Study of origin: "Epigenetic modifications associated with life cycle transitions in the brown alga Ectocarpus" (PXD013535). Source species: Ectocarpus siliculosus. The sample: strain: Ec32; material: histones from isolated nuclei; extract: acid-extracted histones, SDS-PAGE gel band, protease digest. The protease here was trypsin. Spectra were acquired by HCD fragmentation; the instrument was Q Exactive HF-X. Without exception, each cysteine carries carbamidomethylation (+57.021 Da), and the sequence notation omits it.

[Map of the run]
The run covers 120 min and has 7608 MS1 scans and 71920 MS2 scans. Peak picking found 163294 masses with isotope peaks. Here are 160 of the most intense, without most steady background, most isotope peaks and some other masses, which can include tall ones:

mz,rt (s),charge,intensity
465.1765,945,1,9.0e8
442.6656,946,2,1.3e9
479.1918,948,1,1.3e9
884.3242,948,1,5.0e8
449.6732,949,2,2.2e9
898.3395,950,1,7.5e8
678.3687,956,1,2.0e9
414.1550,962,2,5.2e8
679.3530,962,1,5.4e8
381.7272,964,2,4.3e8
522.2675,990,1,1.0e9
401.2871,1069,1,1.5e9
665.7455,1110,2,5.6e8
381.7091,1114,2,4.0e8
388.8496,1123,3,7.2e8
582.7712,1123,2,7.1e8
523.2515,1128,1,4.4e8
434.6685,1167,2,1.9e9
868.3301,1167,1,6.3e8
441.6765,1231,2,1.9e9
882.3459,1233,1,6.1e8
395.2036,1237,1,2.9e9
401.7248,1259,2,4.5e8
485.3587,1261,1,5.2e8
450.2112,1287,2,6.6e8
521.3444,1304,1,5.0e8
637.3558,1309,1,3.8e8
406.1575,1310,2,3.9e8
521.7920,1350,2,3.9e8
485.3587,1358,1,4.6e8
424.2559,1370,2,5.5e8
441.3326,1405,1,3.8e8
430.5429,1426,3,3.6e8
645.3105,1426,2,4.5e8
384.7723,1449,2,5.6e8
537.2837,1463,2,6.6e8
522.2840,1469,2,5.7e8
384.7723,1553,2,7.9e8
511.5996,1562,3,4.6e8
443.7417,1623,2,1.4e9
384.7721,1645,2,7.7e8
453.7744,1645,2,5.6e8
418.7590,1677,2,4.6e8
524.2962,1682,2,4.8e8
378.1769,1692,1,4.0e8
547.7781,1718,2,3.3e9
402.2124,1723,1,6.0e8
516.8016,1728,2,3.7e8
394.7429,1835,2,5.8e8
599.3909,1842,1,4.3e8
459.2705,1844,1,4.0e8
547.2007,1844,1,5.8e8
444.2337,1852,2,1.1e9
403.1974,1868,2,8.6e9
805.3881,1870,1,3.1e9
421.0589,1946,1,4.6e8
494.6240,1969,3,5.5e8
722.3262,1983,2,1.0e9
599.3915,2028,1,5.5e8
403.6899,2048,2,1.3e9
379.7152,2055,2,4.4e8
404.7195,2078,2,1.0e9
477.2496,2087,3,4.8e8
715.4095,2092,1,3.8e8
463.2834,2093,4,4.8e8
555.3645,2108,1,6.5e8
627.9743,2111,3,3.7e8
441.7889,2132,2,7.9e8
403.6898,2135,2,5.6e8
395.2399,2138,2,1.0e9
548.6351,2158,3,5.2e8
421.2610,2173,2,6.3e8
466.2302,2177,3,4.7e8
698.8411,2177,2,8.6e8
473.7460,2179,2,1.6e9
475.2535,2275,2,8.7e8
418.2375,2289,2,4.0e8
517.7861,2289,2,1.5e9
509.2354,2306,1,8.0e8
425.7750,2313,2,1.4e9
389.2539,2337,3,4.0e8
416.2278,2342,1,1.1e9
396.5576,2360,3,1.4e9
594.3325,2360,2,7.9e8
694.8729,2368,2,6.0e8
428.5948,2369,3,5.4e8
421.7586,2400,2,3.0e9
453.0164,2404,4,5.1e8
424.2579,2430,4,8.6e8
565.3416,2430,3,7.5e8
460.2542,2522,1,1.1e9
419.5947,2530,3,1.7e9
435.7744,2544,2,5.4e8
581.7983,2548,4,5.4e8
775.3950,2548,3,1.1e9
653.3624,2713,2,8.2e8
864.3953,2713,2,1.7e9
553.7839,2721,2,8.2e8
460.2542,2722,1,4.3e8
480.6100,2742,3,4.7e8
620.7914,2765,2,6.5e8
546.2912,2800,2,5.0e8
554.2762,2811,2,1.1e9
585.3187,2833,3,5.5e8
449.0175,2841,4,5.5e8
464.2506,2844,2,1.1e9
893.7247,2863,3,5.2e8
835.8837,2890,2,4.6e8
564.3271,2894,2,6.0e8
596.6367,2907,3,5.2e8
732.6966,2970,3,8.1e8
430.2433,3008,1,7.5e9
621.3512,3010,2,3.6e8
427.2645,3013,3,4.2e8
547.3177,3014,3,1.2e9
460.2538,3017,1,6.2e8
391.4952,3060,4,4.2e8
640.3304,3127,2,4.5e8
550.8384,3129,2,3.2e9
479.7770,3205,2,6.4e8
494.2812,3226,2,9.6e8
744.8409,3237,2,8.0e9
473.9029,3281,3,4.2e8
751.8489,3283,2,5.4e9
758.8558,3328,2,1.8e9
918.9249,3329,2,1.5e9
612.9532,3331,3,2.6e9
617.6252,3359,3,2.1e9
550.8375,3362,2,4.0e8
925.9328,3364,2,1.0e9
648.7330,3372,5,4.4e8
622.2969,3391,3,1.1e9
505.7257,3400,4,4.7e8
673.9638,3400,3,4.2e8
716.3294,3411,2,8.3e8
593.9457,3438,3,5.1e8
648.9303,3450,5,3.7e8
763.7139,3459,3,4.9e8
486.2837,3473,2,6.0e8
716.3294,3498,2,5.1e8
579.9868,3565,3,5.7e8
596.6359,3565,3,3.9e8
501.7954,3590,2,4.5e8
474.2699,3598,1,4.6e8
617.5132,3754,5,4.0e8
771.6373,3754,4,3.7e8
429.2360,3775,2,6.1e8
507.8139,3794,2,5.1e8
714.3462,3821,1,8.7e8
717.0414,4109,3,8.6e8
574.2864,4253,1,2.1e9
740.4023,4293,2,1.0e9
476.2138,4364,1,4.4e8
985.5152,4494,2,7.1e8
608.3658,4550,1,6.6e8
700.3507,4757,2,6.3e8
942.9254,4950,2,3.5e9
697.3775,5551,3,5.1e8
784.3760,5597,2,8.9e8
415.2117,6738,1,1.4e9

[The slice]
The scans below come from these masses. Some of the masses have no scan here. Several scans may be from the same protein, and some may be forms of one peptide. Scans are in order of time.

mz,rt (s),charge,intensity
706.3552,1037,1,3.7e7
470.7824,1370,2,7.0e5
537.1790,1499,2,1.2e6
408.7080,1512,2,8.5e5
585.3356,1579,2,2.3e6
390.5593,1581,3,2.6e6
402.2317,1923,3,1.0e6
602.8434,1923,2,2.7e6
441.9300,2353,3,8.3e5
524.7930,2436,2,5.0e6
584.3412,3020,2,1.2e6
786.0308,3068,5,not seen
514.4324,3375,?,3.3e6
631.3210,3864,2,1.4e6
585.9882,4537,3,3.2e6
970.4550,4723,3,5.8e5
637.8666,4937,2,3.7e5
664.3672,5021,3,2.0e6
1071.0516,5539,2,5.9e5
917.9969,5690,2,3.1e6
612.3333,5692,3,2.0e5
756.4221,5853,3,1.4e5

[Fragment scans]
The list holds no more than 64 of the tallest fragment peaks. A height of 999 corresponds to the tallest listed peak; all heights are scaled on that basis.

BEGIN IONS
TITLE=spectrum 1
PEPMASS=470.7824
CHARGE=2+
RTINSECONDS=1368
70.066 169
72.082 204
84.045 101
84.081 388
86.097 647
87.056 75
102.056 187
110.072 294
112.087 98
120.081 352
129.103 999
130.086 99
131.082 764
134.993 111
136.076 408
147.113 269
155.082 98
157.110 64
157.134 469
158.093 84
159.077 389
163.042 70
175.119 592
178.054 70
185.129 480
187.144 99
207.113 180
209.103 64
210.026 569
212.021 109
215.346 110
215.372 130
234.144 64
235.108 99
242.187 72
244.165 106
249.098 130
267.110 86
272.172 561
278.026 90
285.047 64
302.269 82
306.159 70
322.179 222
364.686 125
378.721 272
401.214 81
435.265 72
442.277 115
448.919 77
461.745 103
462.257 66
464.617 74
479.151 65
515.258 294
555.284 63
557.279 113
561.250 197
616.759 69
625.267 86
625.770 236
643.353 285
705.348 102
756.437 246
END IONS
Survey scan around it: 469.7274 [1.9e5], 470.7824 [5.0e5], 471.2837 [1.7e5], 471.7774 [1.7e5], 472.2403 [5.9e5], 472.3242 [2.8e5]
Likeliest peptide: ALLKNEPR
Est. probability: 0.98
Protein: cGMP-dependent protein kinase (Esi_0090_0003, D8LTW0)
Annotated peaks:
m/z 70.07: imm. P
m/z 84.05: imm. E-18
m/z 84.08: imm. K-17
m/z 86.10: imm. L/I
m/z 87.06: imm. N
m/z 102.06: imm. E
m/z 112.09: imm. R-17
m/z 157.11: y1-18
m/z 157.13: a2
m/z 158.09: y1-17
m/z 175.12: y1
m/z 185.13: b2
m/z 272.17: y2
m/z 322.18: y5^2
m/z 378.72: y6^2
m/z 401.21: y3
m/z 435.27: y7^2
m/z 515.26: y4
m/z 643.35: y5
m/z 756.44: y6

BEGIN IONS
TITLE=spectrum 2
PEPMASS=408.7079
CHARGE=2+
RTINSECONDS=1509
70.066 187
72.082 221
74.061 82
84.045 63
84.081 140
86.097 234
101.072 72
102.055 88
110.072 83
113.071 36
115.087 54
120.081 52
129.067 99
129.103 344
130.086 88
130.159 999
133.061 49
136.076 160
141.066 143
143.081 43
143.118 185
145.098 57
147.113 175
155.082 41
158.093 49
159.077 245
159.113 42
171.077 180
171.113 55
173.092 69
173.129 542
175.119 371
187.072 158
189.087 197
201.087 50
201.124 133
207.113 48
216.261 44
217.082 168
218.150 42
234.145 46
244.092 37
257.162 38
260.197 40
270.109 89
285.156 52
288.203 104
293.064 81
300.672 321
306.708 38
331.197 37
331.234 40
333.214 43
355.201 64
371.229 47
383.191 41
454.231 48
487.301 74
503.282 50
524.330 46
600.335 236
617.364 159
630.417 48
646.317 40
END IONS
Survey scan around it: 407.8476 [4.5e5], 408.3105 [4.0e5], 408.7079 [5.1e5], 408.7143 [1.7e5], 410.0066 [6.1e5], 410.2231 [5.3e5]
Likeliest peptide: TDPGDIAK
Est. probability: 0.80
Protein: Blue light receptor (Esi_0333_0021, D7FXV6), if the peptide is right
Annotated peaks:
m/z 70.07: imm. P
m/z 74.06: a1
m/z 84.08: imm. K-17
m/z 86.10: imm. L/I
m/z 129.10: y1-18
m/z 130.09: y1-17
m/z 147.11: y1
m/z 189.09: a2
m/z 201.12: y2-17
m/z 217.08: b2
m/z 218.15: y2
m/z 270.11: internal DPG
m/z 300.67: y6^2
m/z 331.23: y3
m/z 383.19: internal PGDI
m/z 454.23: internal PGDIA
m/z 503.28: y5
m/z 600.34: y6

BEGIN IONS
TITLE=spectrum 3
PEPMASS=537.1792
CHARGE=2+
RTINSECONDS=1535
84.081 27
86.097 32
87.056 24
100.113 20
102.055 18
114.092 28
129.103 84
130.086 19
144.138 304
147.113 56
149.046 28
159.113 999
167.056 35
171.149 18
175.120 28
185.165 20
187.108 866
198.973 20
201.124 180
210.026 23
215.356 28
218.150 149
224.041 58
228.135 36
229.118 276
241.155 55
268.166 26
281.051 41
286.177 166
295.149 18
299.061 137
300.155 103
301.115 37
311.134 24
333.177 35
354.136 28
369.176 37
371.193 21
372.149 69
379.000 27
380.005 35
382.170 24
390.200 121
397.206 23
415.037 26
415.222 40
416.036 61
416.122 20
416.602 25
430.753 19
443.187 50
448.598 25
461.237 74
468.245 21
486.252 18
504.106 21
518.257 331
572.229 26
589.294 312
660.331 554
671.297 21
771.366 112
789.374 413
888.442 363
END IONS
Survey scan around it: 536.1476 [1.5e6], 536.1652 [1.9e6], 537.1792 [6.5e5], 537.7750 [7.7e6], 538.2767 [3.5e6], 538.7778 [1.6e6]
Likeliest peptide: unassigned
A peptide near this m/z would explain some peaks: SVVQAAGAGDAK, charge 2, m/z 537.28; its peaks: y1 147.11, b2 187.11, y2 218.15, b3 286.18, y3 333.18, y4 390.20, y5 461.24, y6 518.26, y7 589.29, y8 660.33

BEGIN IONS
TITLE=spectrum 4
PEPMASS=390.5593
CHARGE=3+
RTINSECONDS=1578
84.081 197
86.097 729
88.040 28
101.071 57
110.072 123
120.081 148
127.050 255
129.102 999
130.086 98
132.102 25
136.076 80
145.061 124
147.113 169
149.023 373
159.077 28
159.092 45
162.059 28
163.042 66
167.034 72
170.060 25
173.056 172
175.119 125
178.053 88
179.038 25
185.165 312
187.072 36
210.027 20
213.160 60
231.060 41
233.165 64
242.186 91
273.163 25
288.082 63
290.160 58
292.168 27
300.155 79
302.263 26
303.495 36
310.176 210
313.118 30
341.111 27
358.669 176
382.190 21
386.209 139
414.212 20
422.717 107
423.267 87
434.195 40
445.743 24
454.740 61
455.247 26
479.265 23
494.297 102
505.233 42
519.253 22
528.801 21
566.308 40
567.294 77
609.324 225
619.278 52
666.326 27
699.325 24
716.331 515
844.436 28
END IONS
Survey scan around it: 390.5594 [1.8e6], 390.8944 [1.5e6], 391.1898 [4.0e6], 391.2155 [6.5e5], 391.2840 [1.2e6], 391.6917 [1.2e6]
Likeliest peptide: IVLKPNAGSDR
Est. probability: 0.99
Protein: RanBD1 domain-containing protein (Esi_0044_0106, D8LNF2)
Annotated peaks:
m/z 84.08: imm. K-17
m/z 86.10: imm. L/I
m/z 88.04: imm. D
m/z 175.12: y1
m/z 185.17: a2
m/z 213.16: b2
m/z 358.67: y7^2
m/z 422.72: y8^2
m/z 434.20: y4
m/z 479.27: y9^2
m/z 505.23: y5
m/z 619.28: y6
m/z 716.33: y7
m/z 844.44: y8

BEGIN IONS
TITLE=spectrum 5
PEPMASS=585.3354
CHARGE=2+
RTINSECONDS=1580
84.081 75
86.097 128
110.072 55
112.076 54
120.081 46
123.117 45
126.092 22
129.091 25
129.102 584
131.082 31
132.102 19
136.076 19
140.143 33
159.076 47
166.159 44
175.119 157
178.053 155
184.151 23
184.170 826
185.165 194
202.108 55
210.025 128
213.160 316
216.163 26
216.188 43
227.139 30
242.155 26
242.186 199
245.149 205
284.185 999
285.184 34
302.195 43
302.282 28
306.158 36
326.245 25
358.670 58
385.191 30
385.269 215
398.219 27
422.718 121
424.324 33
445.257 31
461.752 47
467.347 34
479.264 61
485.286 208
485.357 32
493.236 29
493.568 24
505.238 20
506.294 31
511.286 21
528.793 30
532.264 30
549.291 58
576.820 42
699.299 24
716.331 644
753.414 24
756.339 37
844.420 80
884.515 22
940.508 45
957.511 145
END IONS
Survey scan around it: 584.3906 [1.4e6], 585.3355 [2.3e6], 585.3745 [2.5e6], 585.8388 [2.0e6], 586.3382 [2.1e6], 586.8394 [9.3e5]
Same neutral mass as scan 4, at another charge and at about the same time. Recurring here: scan 4's b2, y1, y5, y7, y7^2, y8, y8^2 and y9^2.
Likeliest peptide: IVLKPNAGSDR
Est. probability: 0.99
Protein: RanBD1 domain-containing protein (Esi_0044_0106, D8LNF2)
Annotated peaks:
m/z 84.08: imm. K-17
m/z 86.10: imm. L/I
m/z 175.12: y1
m/z 185.17: a2
m/z 213.16: b2
m/z 326.25: b3
m/z 358.67: y7^2
m/z 422.72: y8^2
m/z 479.26: y9^2
m/z 505.24: y5
m/z 528.79: y10^2
m/z 576.82: parent-17^2
m/z 699.30: y7-17
m/z 716.33: y7
m/z 844.42: y8
m/z 957.51: y9

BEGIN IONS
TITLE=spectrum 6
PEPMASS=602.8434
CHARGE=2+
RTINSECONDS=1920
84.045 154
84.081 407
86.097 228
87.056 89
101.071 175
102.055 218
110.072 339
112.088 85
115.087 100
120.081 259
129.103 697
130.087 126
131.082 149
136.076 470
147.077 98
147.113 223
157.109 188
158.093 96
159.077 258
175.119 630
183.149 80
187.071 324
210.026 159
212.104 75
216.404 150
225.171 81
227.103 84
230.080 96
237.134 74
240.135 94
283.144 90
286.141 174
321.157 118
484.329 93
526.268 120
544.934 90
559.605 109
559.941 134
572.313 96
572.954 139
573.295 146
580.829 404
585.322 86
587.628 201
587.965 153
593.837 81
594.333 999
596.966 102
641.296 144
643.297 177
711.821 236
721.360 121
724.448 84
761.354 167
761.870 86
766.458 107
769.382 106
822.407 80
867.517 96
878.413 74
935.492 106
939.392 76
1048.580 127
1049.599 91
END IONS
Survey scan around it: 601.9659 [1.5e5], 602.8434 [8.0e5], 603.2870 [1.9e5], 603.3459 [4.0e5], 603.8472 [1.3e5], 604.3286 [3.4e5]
Likeliest peptide: RLLTPNATYR
Est. probability: 0.99
Protein: cGMP-dependent protein kinase (Esi_0090_0003, D8LTW0)
Annotated peaks:
m/z 86.10: imm. L/I
m/z 87.06: imm. N
m/z 112.09: imm. R-17
m/z 136.08: imm. Y
m/z 157.11: y1-18
m/z 158.09: y1-17
m/z 175.12: y1
m/z 321.16: y2-17
m/z 484.33: b4
m/z 593.84: parent-18^2
m/z 594.33: parent-17^2
m/z 721.36: y6
m/z 766.46: b7
m/z 822.41: y7
m/z 867.52: b8
m/z 935.49: y8
m/z 1048.58: y9

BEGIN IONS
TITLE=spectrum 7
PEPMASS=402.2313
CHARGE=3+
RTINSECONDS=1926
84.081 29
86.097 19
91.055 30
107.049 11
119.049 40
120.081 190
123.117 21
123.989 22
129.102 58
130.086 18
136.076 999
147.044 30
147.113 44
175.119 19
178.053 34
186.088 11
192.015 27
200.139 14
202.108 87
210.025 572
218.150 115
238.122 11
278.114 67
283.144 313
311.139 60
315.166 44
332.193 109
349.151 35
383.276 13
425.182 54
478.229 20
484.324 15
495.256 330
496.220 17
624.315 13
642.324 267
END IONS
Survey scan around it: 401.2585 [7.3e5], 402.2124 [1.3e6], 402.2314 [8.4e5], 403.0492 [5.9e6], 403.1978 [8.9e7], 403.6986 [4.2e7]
Likeliest peptide: RLLTPNATYR
Est. probability: 0.90
Protein: cGMP-dependent protein kinase (Esi_0090_0003, D8LTW0)
Annotated peaks:
m/z 86.10: imm. L/I
m/z 136.08: imm. Y
m/z 175.12: y1
m/z 383.28: b3
m/z 484.32: b4
m/z 624.32: y5

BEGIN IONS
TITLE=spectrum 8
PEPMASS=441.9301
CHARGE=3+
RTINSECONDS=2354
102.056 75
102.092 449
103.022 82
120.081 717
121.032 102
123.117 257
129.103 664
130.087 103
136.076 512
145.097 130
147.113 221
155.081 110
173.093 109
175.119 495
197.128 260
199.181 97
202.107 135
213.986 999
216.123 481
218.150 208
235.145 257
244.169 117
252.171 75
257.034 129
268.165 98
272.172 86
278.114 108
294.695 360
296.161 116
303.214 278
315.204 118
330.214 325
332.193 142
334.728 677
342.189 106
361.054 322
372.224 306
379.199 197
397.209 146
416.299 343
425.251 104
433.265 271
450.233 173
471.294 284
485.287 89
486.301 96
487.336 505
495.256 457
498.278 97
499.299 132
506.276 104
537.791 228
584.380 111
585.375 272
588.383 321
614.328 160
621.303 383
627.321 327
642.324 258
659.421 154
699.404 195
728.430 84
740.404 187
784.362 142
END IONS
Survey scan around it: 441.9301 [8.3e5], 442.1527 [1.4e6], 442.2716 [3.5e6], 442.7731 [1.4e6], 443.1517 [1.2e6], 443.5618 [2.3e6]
Likeliest peptide: RGQVGELIVGPAK
Est. probability: 0.90
Protein: cGMP-dependent protein kinase (Esi_0090_0003, D8LTW0)
Annotated peaks:
m/z 102.06: imm. E
m/z 129.10: y1-18
m/z 130.09: y1-17
m/z 147.11: y1
m/z 218.15: y2
m/z 315.20: y3
m/z 342.19: b3
m/z 372.22: y4
m/z 433.27: y9-18^2
m/z 471.29: y5
m/z 498.28: b5
m/z 584.38: y6
m/z 627.32: b6
m/z 740.40: b7

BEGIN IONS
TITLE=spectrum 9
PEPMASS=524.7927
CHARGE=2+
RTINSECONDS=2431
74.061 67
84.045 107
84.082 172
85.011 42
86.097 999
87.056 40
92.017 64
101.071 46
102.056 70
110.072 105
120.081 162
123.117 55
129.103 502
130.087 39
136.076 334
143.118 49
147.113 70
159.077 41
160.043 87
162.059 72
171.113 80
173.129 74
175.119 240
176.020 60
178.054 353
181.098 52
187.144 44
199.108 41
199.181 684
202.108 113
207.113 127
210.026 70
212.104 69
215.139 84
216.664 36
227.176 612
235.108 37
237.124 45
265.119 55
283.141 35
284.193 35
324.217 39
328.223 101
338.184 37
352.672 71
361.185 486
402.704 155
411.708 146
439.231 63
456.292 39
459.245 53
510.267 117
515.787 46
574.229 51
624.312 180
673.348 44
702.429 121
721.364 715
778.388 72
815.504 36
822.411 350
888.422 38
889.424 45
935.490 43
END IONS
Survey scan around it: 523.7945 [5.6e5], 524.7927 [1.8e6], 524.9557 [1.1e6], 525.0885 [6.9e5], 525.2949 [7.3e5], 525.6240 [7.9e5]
Compared with scan 7, the neutral mass is about 156.10 Da lighter. Recurring here: scan 7's y1 and y5. Moved by the same mass: scan 7's b3 to 227.18 (b2 here), b4 to 328.22 (b3 here).
Likeliest peptide: LLTPNATYR
Est. probability: 0.99
Protein: cGMP-dependent protein kinase (Esi_0090_0003, D8LTW0)
Annotated peaks:
m/z 74.06: imm. T
m/z 86.10: imm. L/I
m/z 87.06: imm. N
m/z 136.08: imm. Y
m/z 171.11: internal TP-28
m/z 175.12: y1
m/z 181.10: internal TP-18
m/z 187.14: internal LT-28
m/z 199.11: internal TP
m/z 199.18: a2
m/z 212.10: internal PN
m/z 215.14: internal LT
m/z 227.18: b2
m/z 237.12: internal TY-28
m/z 265.12: internal TY
m/z 283.14: internal PNA
m/z 328.22: b3
m/z 338.18: y2
m/z 352.67: y6-17^2
m/z 361.19: y6^2
m/z 402.70: y7-18^2
m/z 411.71: y7^2
m/z 439.23: y3
m/z 459.25: y8-18^2
m/z 510.27: y4
m/z 515.79: parent-18^2
m/z 624.31: y5
m/z 721.36: y6
m/z 822.41: y7
m/z 935.49: y8

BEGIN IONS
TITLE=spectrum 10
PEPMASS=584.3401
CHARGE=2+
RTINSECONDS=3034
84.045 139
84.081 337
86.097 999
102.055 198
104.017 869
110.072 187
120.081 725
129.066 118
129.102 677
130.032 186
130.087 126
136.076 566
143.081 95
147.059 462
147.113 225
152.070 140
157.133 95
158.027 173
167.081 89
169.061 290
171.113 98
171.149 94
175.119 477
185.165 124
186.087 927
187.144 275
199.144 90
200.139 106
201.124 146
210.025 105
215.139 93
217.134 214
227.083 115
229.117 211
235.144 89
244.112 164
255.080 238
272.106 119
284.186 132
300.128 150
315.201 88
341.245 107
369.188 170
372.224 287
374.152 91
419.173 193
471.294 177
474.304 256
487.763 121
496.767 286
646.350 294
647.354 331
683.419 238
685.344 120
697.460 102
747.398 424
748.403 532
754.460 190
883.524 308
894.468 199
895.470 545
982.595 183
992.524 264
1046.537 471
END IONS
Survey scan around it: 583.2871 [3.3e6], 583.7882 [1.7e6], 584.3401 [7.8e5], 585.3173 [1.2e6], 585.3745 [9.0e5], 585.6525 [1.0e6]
Against scan 8, this peptide measures about 156.10 Da lighter. The peaks in common include that scan's y1, y3, y4 and y5. Moved by the same mass: that scan's b3 to 186.09 (b2 here).
Likeliest peptide: GQVGELIVGPAK
Est. probability: 0.99
Protein: cGMP-dependent protein kinase (Esi_0090_0003, D8LTW0)
Annotated peaks:
m/z 84.05: imm. E-18
m/z 84.08: imm. K-17
m/z 86.10: imm. L/I
m/z 102.06: imm. E
m/z 129.10: y1-18
m/z 130.09: y1-17
m/z 147.11: y1
m/z 169.06: b2-17
m/z 186.09: b2
m/z 200.14: y2-18
m/z 201.12: y2-17
m/z 315.20: y3
m/z 372.22: y4
m/z 471.29: y5
m/z 697.46: y7
m/z 883.52: y9
m/z 982.60: y10

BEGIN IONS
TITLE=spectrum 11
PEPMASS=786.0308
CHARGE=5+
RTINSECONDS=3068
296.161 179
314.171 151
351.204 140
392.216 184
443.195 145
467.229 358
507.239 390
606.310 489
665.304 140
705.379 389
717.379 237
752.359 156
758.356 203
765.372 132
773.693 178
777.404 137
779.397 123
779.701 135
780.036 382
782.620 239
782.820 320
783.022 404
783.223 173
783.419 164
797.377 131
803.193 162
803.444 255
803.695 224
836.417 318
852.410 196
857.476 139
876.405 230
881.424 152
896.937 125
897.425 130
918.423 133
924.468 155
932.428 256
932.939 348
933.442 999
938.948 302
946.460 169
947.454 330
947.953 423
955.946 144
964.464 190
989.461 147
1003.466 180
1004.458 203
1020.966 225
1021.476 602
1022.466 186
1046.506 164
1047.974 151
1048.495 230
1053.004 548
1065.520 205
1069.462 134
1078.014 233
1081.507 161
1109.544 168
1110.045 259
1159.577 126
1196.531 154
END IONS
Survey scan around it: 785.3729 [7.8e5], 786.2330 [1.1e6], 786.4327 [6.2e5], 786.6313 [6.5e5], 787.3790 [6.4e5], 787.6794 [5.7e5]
Likeliest peptide: no confident match

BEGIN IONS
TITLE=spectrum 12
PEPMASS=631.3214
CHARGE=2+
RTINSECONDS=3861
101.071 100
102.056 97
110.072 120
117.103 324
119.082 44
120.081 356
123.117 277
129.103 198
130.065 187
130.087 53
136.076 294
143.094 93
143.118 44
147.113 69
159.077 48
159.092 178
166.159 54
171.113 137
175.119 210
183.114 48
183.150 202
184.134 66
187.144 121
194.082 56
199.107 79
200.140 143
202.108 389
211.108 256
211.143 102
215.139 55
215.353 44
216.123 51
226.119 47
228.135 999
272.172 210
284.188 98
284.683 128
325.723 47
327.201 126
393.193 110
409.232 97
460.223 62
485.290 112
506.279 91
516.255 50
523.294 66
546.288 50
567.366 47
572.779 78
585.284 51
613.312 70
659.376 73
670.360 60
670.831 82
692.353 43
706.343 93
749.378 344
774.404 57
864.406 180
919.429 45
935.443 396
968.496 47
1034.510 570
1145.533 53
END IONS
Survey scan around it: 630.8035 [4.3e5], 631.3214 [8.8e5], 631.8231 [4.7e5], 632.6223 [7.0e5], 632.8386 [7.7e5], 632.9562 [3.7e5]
Likeliest peptide: VQVADGWISMR
Est. probability: 0.99
Protein: Uncharacterized protein (Esi_0346_0010, D7FYK1)
Annotated peaks:
m/z 101.07: imm. Q
m/z 143.12: internal VA-28
m/z 159.09: imm. W
m/z 171.11: internal VA
m/z 175.12: y1
m/z 200.14: a2
m/z 211.11: b2-17
m/z 228.14: b2
m/z 327.20: b3
m/z 393.19: y3
m/z 506.28: y4
m/z 572.78: y10-18^2
m/z 692.35: y5
m/z 749.38: y6
m/z 864.41: y7
m/z 935.44: y8
m/z 1034.51: y9
m/z 1145.53: y10-17

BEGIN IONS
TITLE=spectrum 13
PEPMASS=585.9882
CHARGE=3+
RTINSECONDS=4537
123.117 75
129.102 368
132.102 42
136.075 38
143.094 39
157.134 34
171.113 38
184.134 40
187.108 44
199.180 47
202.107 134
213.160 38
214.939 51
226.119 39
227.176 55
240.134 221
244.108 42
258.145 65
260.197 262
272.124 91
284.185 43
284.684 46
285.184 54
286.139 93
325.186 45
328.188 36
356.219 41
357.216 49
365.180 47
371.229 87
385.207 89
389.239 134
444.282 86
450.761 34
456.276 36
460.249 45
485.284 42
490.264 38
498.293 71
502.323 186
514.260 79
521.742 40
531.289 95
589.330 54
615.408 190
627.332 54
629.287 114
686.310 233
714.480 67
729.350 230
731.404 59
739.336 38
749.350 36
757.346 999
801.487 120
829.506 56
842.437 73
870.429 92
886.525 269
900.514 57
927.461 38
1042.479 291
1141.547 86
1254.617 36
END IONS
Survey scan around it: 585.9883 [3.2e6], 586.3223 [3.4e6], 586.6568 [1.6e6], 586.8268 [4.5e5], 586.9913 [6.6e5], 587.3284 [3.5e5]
Likeliest peptide: LREDDGALGDVLLEKI
Est. probability: 0.99
Protein: Uncharacterized protein (Esi_0346_0010, D7FYK1)
Annotated peaks:
m/z 132.10: y1
m/z 171.11: internal LG
m/z 199.18: internal LL-28
m/z 213.16: internal VL
m/z 227.18: internal LL
m/z 240.13: internal EK-18
m/z 258.15: internal EK
m/z 260.20: y2
m/z 272.12: internal GDV
m/z 286.14: internal LGD
m/z 328.19: internal DVL
m/z 356.22: internal LLE
m/z 371.23: y3-18
m/z 385.21: internal LGDV
m/z 389.24: y3
m/z 502.32: y4
m/z 514.26: b4
m/z 521.74: b10^2
m/z 615.41: y5
m/z 629.29: b5
m/z 686.31: b6
m/z 714.48: y6
m/z 729.35: a7
m/z 739.34: b7-18
m/z 757.35: b7
m/z 829.51: y7
m/z 842.44: a8
m/z 870.43: b8
m/z 886.53: y8
m/z 927.46: b9
m/z 1042.48: b10
m/z 1141.55: b11

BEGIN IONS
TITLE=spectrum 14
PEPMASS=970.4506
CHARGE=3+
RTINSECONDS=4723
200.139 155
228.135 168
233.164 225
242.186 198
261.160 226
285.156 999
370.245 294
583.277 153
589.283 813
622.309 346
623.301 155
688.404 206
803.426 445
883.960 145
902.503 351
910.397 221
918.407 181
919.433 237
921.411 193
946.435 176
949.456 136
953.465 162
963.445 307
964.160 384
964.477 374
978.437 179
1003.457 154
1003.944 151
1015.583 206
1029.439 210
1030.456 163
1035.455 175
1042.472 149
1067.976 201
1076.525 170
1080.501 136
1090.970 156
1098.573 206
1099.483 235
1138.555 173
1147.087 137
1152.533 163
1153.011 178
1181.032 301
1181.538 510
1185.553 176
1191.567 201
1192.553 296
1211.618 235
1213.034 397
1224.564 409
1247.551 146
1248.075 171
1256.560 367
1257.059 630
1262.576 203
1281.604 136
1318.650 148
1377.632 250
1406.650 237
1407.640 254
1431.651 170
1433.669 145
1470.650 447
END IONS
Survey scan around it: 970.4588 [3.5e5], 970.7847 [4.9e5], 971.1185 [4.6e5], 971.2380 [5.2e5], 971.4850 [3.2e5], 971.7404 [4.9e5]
Likeliest peptide: LGNLSGGIQDIM[+15.9949]SHPM[+15.9949]FNEVDFNWR
Est. probability: 0.90
Protein: cGMP-dependent protein kinase (Esi_0090_0003, D8LTW0)
Annotated peaks:
m/z 228.14: internal GGI
m/z 285.16: b3
m/z 622.31: y4
m/z 1035.46: y16^2
m/z 1090.97: y17-17^2
m/z 1099.48: y17^2
m/z 1213.03: y20^2
m/z 1224.56: y21-64^2
m/z 1247.55: y21-18^2
m/z 1256.56: y21^2
m/z 1257.06: y21^2 isotope
m/z 1406.65: y11-64
m/z 1470.65: y11

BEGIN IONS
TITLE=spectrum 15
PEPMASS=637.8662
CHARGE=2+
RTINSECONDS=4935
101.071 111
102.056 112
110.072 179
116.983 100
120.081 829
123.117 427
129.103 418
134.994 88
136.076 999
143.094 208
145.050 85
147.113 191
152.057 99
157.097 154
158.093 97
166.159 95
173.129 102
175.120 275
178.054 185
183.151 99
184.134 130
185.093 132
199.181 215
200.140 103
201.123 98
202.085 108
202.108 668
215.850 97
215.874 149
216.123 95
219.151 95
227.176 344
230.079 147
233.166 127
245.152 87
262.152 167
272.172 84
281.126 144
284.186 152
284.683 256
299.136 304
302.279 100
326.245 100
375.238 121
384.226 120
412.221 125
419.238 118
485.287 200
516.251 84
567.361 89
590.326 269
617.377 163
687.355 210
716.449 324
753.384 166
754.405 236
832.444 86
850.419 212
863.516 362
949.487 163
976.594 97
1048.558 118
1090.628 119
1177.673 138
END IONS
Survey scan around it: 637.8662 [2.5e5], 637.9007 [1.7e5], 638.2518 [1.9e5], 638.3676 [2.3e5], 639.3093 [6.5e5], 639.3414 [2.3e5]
Likeliest peptide: PSNLFVVVFPR
Est. probability: 0.99
Protein: DUF389 domain-containing protein (Esi_0433_0011, D7G144)
Annotated peaks:
m/z 120.08: imm. F
m/z 157.10: a2
m/z 158.09: y1-17
m/z 175.12: y1
m/z 185.09: b2
m/z 272.17: y2
m/z 281.13: b3-18
m/z 299.14: b3
m/z 384.23: a4
m/z 412.22: b4
m/z 419.24: y3
m/z 617.38: y5
m/z 716.45: y6
m/z 863.52: y7
m/z 976.59: y8
m/z 1177.67: y10

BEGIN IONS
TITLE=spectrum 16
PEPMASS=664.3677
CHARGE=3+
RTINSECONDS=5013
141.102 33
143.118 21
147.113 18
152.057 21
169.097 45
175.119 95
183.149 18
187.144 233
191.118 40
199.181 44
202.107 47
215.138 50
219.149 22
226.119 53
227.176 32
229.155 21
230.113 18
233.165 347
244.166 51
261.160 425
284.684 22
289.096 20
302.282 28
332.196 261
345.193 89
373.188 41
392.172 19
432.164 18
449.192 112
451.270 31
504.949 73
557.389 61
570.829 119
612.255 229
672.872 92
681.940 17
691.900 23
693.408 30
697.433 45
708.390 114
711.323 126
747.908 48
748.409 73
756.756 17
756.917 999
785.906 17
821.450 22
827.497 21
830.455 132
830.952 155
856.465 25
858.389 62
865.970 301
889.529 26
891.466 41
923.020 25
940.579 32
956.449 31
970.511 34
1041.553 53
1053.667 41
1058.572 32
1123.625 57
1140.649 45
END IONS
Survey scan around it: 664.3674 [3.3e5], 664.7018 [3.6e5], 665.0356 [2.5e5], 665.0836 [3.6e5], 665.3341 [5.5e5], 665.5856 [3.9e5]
Likeliest peptide: FLAFPAGFPATAQDLIRR
Est. probability: 0.90
Protein: cGMP-dependent protein kinase (Esi_0090_0003, D8LTW0)
Annotated peaks:
m/z 141.10: internal PA-28
m/z 169.10: internal PA
m/z 175.12: y1
m/z 199.18: internal LI-28
m/z 226.12: internal PAG
m/z 227.18: internal LI
m/z 233.17: a2
m/z 261.16: b2
m/z 332.20: b3
m/z 373.19: internal FPAG
m/z 557.39: y4
m/z 570.83: y10^2
m/z 672.87: y12^2
m/z 708.39: y13^2
m/z 747.91: y14-18^2
m/z 748.41: y14-17^2
m/z 756.92: y14^2
m/z 821.45: y15-18^2
m/z 830.46: y15^2
m/z 830.95: y15^2 isotope
m/z 865.97: y16^2
m/z 1123.63: y10-17
m/z 1140.65: y10

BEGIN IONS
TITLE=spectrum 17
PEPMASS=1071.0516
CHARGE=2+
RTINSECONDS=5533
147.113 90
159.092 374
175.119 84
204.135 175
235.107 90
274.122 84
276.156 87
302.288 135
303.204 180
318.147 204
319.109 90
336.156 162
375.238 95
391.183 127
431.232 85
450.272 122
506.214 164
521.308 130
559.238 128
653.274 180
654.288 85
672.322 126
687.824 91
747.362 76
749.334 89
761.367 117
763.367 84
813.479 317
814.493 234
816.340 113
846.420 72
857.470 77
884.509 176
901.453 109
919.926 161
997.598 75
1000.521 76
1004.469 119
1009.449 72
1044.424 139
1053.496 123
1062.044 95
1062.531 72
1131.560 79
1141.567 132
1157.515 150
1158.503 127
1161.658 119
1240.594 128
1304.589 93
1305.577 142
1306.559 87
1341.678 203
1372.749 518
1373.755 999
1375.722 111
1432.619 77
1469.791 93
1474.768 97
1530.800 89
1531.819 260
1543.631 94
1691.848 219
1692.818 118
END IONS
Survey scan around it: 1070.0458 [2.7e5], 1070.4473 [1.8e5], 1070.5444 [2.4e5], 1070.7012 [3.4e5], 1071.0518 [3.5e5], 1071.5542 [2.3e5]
Likeliest peptide: SFTLCGTPDYLAPELVLSR as its M+2 isotope
Est. probability: 0.99
Protein: cGMP-dependent protein kinase (Esi_0090_0003, D8LTW0)
Annotated peaks:
m/z 175.12: y1
m/z 235.11: b2
m/z 318.15: b3-18
m/z 319.11: internal CGT
m/z 336.16: b3
m/z 375.24: y3
m/z 431.23: b4-18
m/z 749.33: b7-18
m/z 813.48: y7
m/z 884.51: y8
m/z 997.60: y9
m/z 1372.75: y12
m/z 1373.76: y12 isotope
m/z 1530.80: y14

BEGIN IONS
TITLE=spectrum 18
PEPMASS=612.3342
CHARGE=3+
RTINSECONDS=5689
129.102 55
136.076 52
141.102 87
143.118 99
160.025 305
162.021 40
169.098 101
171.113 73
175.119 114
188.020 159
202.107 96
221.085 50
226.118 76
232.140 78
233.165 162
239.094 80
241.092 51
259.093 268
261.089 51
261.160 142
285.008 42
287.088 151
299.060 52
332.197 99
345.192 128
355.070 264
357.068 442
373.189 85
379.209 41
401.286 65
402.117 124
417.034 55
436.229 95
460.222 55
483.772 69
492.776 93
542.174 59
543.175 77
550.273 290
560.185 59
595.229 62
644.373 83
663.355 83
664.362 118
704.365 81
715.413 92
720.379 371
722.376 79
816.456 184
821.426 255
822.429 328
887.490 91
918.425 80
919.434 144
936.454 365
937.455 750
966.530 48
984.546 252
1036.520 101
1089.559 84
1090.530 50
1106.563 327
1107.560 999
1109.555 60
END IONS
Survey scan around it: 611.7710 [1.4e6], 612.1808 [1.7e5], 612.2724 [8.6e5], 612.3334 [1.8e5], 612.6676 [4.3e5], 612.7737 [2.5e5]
Relative to scan 16, this peptide measures about 156.10 Da lighter. Recurring here: that scan's b2, b3 and y1. Shifted by that mass, divided by the ion's charge: that scan's y4 to 401.29 (y3 here), y10 to 984.55 (y9 here), y10^2 to 492.78 (y9^2 here).
Likeliest peptide: FLAFPAGFPATAQDLIR
Est. probability: 0.99
Protein: cGMP-dependent protein kinase (Esi_0090_0003, D8LTW0)
Annotated peaks:
m/z 175.12: y1
m/z 233.17: a2
m/z 261.16: b2
m/z 332.20: b3
m/z 401.29: y3
m/z 483.77: y9-18^2
m/z 492.78: y9^2
m/z 644.37: y5
m/z 715.41: y6
m/z 816.46: y7
m/z 887.49: y8
m/z 966.53: y9-18
m/z 984.55: y9

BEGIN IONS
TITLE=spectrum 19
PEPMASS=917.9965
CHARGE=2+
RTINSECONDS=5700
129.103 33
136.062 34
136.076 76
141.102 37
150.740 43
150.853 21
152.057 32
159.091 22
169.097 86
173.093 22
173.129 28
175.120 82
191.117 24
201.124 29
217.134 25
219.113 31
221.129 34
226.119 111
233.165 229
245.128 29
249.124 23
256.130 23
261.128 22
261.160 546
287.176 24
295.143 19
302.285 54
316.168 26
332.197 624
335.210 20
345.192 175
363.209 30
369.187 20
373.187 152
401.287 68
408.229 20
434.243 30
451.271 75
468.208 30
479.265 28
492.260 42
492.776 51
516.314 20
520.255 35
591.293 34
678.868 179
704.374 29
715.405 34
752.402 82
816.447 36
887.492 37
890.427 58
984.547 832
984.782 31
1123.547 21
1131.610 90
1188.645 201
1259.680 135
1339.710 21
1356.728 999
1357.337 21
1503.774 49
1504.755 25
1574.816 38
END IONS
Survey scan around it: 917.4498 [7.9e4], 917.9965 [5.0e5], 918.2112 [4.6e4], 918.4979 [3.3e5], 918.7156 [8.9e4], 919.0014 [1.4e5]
Same neutral mass as scan 18, in a different charge state and at about the same time. Shared peaks include scan 18's b3, y1, y3, y6, y7, y8, y9 and y9^2.
Likeliest peptide: FLAFPAGFPATAQDLIR
Est. probability: 0.99
Protein: cGMP-dependent protein kinase (Esi_0090_0003, D8LTW0)
Annotated peaks:
m/z 141.10: internal PA-28
m/z 169.10: internal PA
m/z 173.09: internal AT
m/z 175.12: y1
m/z 191.12: internal AF-28
m/z 217.13: internal FP-28
m/z 219.11: internal AF
m/z 226.12: internal PAG
m/z 233.17: a2
m/z 245.13: internal FP
m/z 261.16: b2
m/z 316.17: internal AFP
m/z 332.20: b3
m/z 373.19: internal FPAG
m/z 401.29: y3
m/z 451.27: a4
m/z 479.27: b4
m/z 492.78: y9^2
m/z 516.31: y4
m/z 678.87: y13^2
m/z 704.37: b7
m/z 715.41: y6
m/z 752.40: y14^2
m/z 816.45: y7
m/z 887.49: y8
m/z 984.55: y9
m/z 1131.61: y10
m/z 1188.65: y11
m/z 1259.68: y12
m/z 1339.71: y13-17
m/z 1356.73: y13
m/z 1503.77: y14
m/z 1574.82: y15

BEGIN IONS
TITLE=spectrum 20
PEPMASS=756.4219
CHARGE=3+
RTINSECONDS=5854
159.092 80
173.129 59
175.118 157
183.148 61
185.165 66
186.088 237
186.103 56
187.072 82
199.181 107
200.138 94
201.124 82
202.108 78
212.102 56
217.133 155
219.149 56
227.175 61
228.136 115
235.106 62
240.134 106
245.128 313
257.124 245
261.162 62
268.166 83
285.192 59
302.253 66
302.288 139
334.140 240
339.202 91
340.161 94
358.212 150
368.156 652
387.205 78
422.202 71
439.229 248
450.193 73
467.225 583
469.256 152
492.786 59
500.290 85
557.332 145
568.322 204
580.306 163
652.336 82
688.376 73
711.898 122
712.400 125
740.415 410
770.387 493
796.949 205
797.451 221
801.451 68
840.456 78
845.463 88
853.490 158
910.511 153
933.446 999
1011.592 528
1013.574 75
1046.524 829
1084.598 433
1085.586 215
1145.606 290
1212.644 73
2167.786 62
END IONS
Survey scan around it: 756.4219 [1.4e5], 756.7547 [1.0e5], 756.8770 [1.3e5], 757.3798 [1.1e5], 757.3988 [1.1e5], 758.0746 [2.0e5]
Likeliest peptide: ADFINLLGPLQPILEREAEK as its M+1 isotope
Est. probability: 0.90
Protein: cGMP-dependent protein kinase (Esi_0090_0003, D8LTW0)
Annotated peaks:
m/z 187.07: b2
m/z 334.14: b3
m/z 711.90: y12^2
m/z 712.40: y12^2 isotope
m/z 740.42: y13^2
m/z 796.95: y14^2
m/z 797.45: y14^2 isotope
m/z 853.49: y15^2
m/z 910.51: y16^2
m/z 1084.60: y9
m/z 1212.64: y10

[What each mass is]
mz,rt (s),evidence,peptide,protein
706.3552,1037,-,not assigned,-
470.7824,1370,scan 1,ALLKNEPR,cGMP-dependent protein kinase (D8LTW0)
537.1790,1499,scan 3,not assigned,-
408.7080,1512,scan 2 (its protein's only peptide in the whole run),TDPGDIAK (uncertain),"Blue light receptor (D7FXV6), if the peptide is right (rests on one peptide)"
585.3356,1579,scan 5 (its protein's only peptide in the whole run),IVLKPNAGSDR,RanBD1 domain-containing protein (D8LNF2) (rests on one peptide)
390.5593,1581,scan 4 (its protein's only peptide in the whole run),IVLKPNAGSDR,RanBD1 domain-containing protein (D8LNF2) (rests on one peptide)
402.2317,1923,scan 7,RLLTPNATYR,cGMP-dependent protein kinase (D8LTW0)
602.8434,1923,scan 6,RLLTPNATYR,cGMP-dependent protein kinase (D8LTW0)
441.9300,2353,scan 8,RGQVGELIVGPAK,cGMP-dependent protein kinase (D8LTW0)
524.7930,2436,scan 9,LLTPNATYR,cGMP-dependent protein kinase (D8LTW0)
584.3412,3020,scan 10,GQVGELIVGPAK,cGMP-dependent protein kinase (D8LTW0)
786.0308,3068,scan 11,not assigned,-
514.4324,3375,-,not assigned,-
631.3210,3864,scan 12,VQVADGWISMR,Uncharacterized protein (D7FYK1)
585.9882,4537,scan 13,LREDDGALGDVLLEKI,Uncharacterized protein (D7FYK1)
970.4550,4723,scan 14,LGNLSGGIQDIM[+15.9949]SHPM[+15.9949]FNEVDFNWR,cGMP-dependent protein kinase (D8LTW0)
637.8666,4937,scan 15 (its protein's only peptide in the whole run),PSNLFVVVFPR,DUF389 domain-containing protein (D7G144) (rests on one peptide)
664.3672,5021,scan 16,FLAFPAGFPATAQDLIRR,cGMP-dependent protein kinase (D8LTW0)
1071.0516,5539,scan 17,SFTLCGTPDYLAPELVLSR as its M+2 isotope,cGMP-dependent protein kinase (D8LTW0)
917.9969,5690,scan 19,FLAFPAGFPATAQDLIR,cGMP-dependent protein kinase (D8LTW0)
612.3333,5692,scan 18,FLAFPAGFPATAQDLIR,cGMP-dependent protein kinase (D8LTW0)
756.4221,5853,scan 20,ADFINLLGPLQPILEREAEK as its M+1 isotope,cGMP-dependent protein kinase (D8LTW0)

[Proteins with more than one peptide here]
- Scans 1, 6, 7, 8, 9, 10, 14, 16, 17, 18, 19 and 20: 10 peptides of cGMP-dependent protein kinase (Esi_0090_0003, D8LTW0). These scans cover residues 13-20, 38-70, 250-268 and 311-362 of its 448 residues.
- Scans 12 and 13: 2 peptides of Uncharacterized protein (Esi_0346_0010, D7FYK1). These scans cover residues 8-34 of its 34 residues.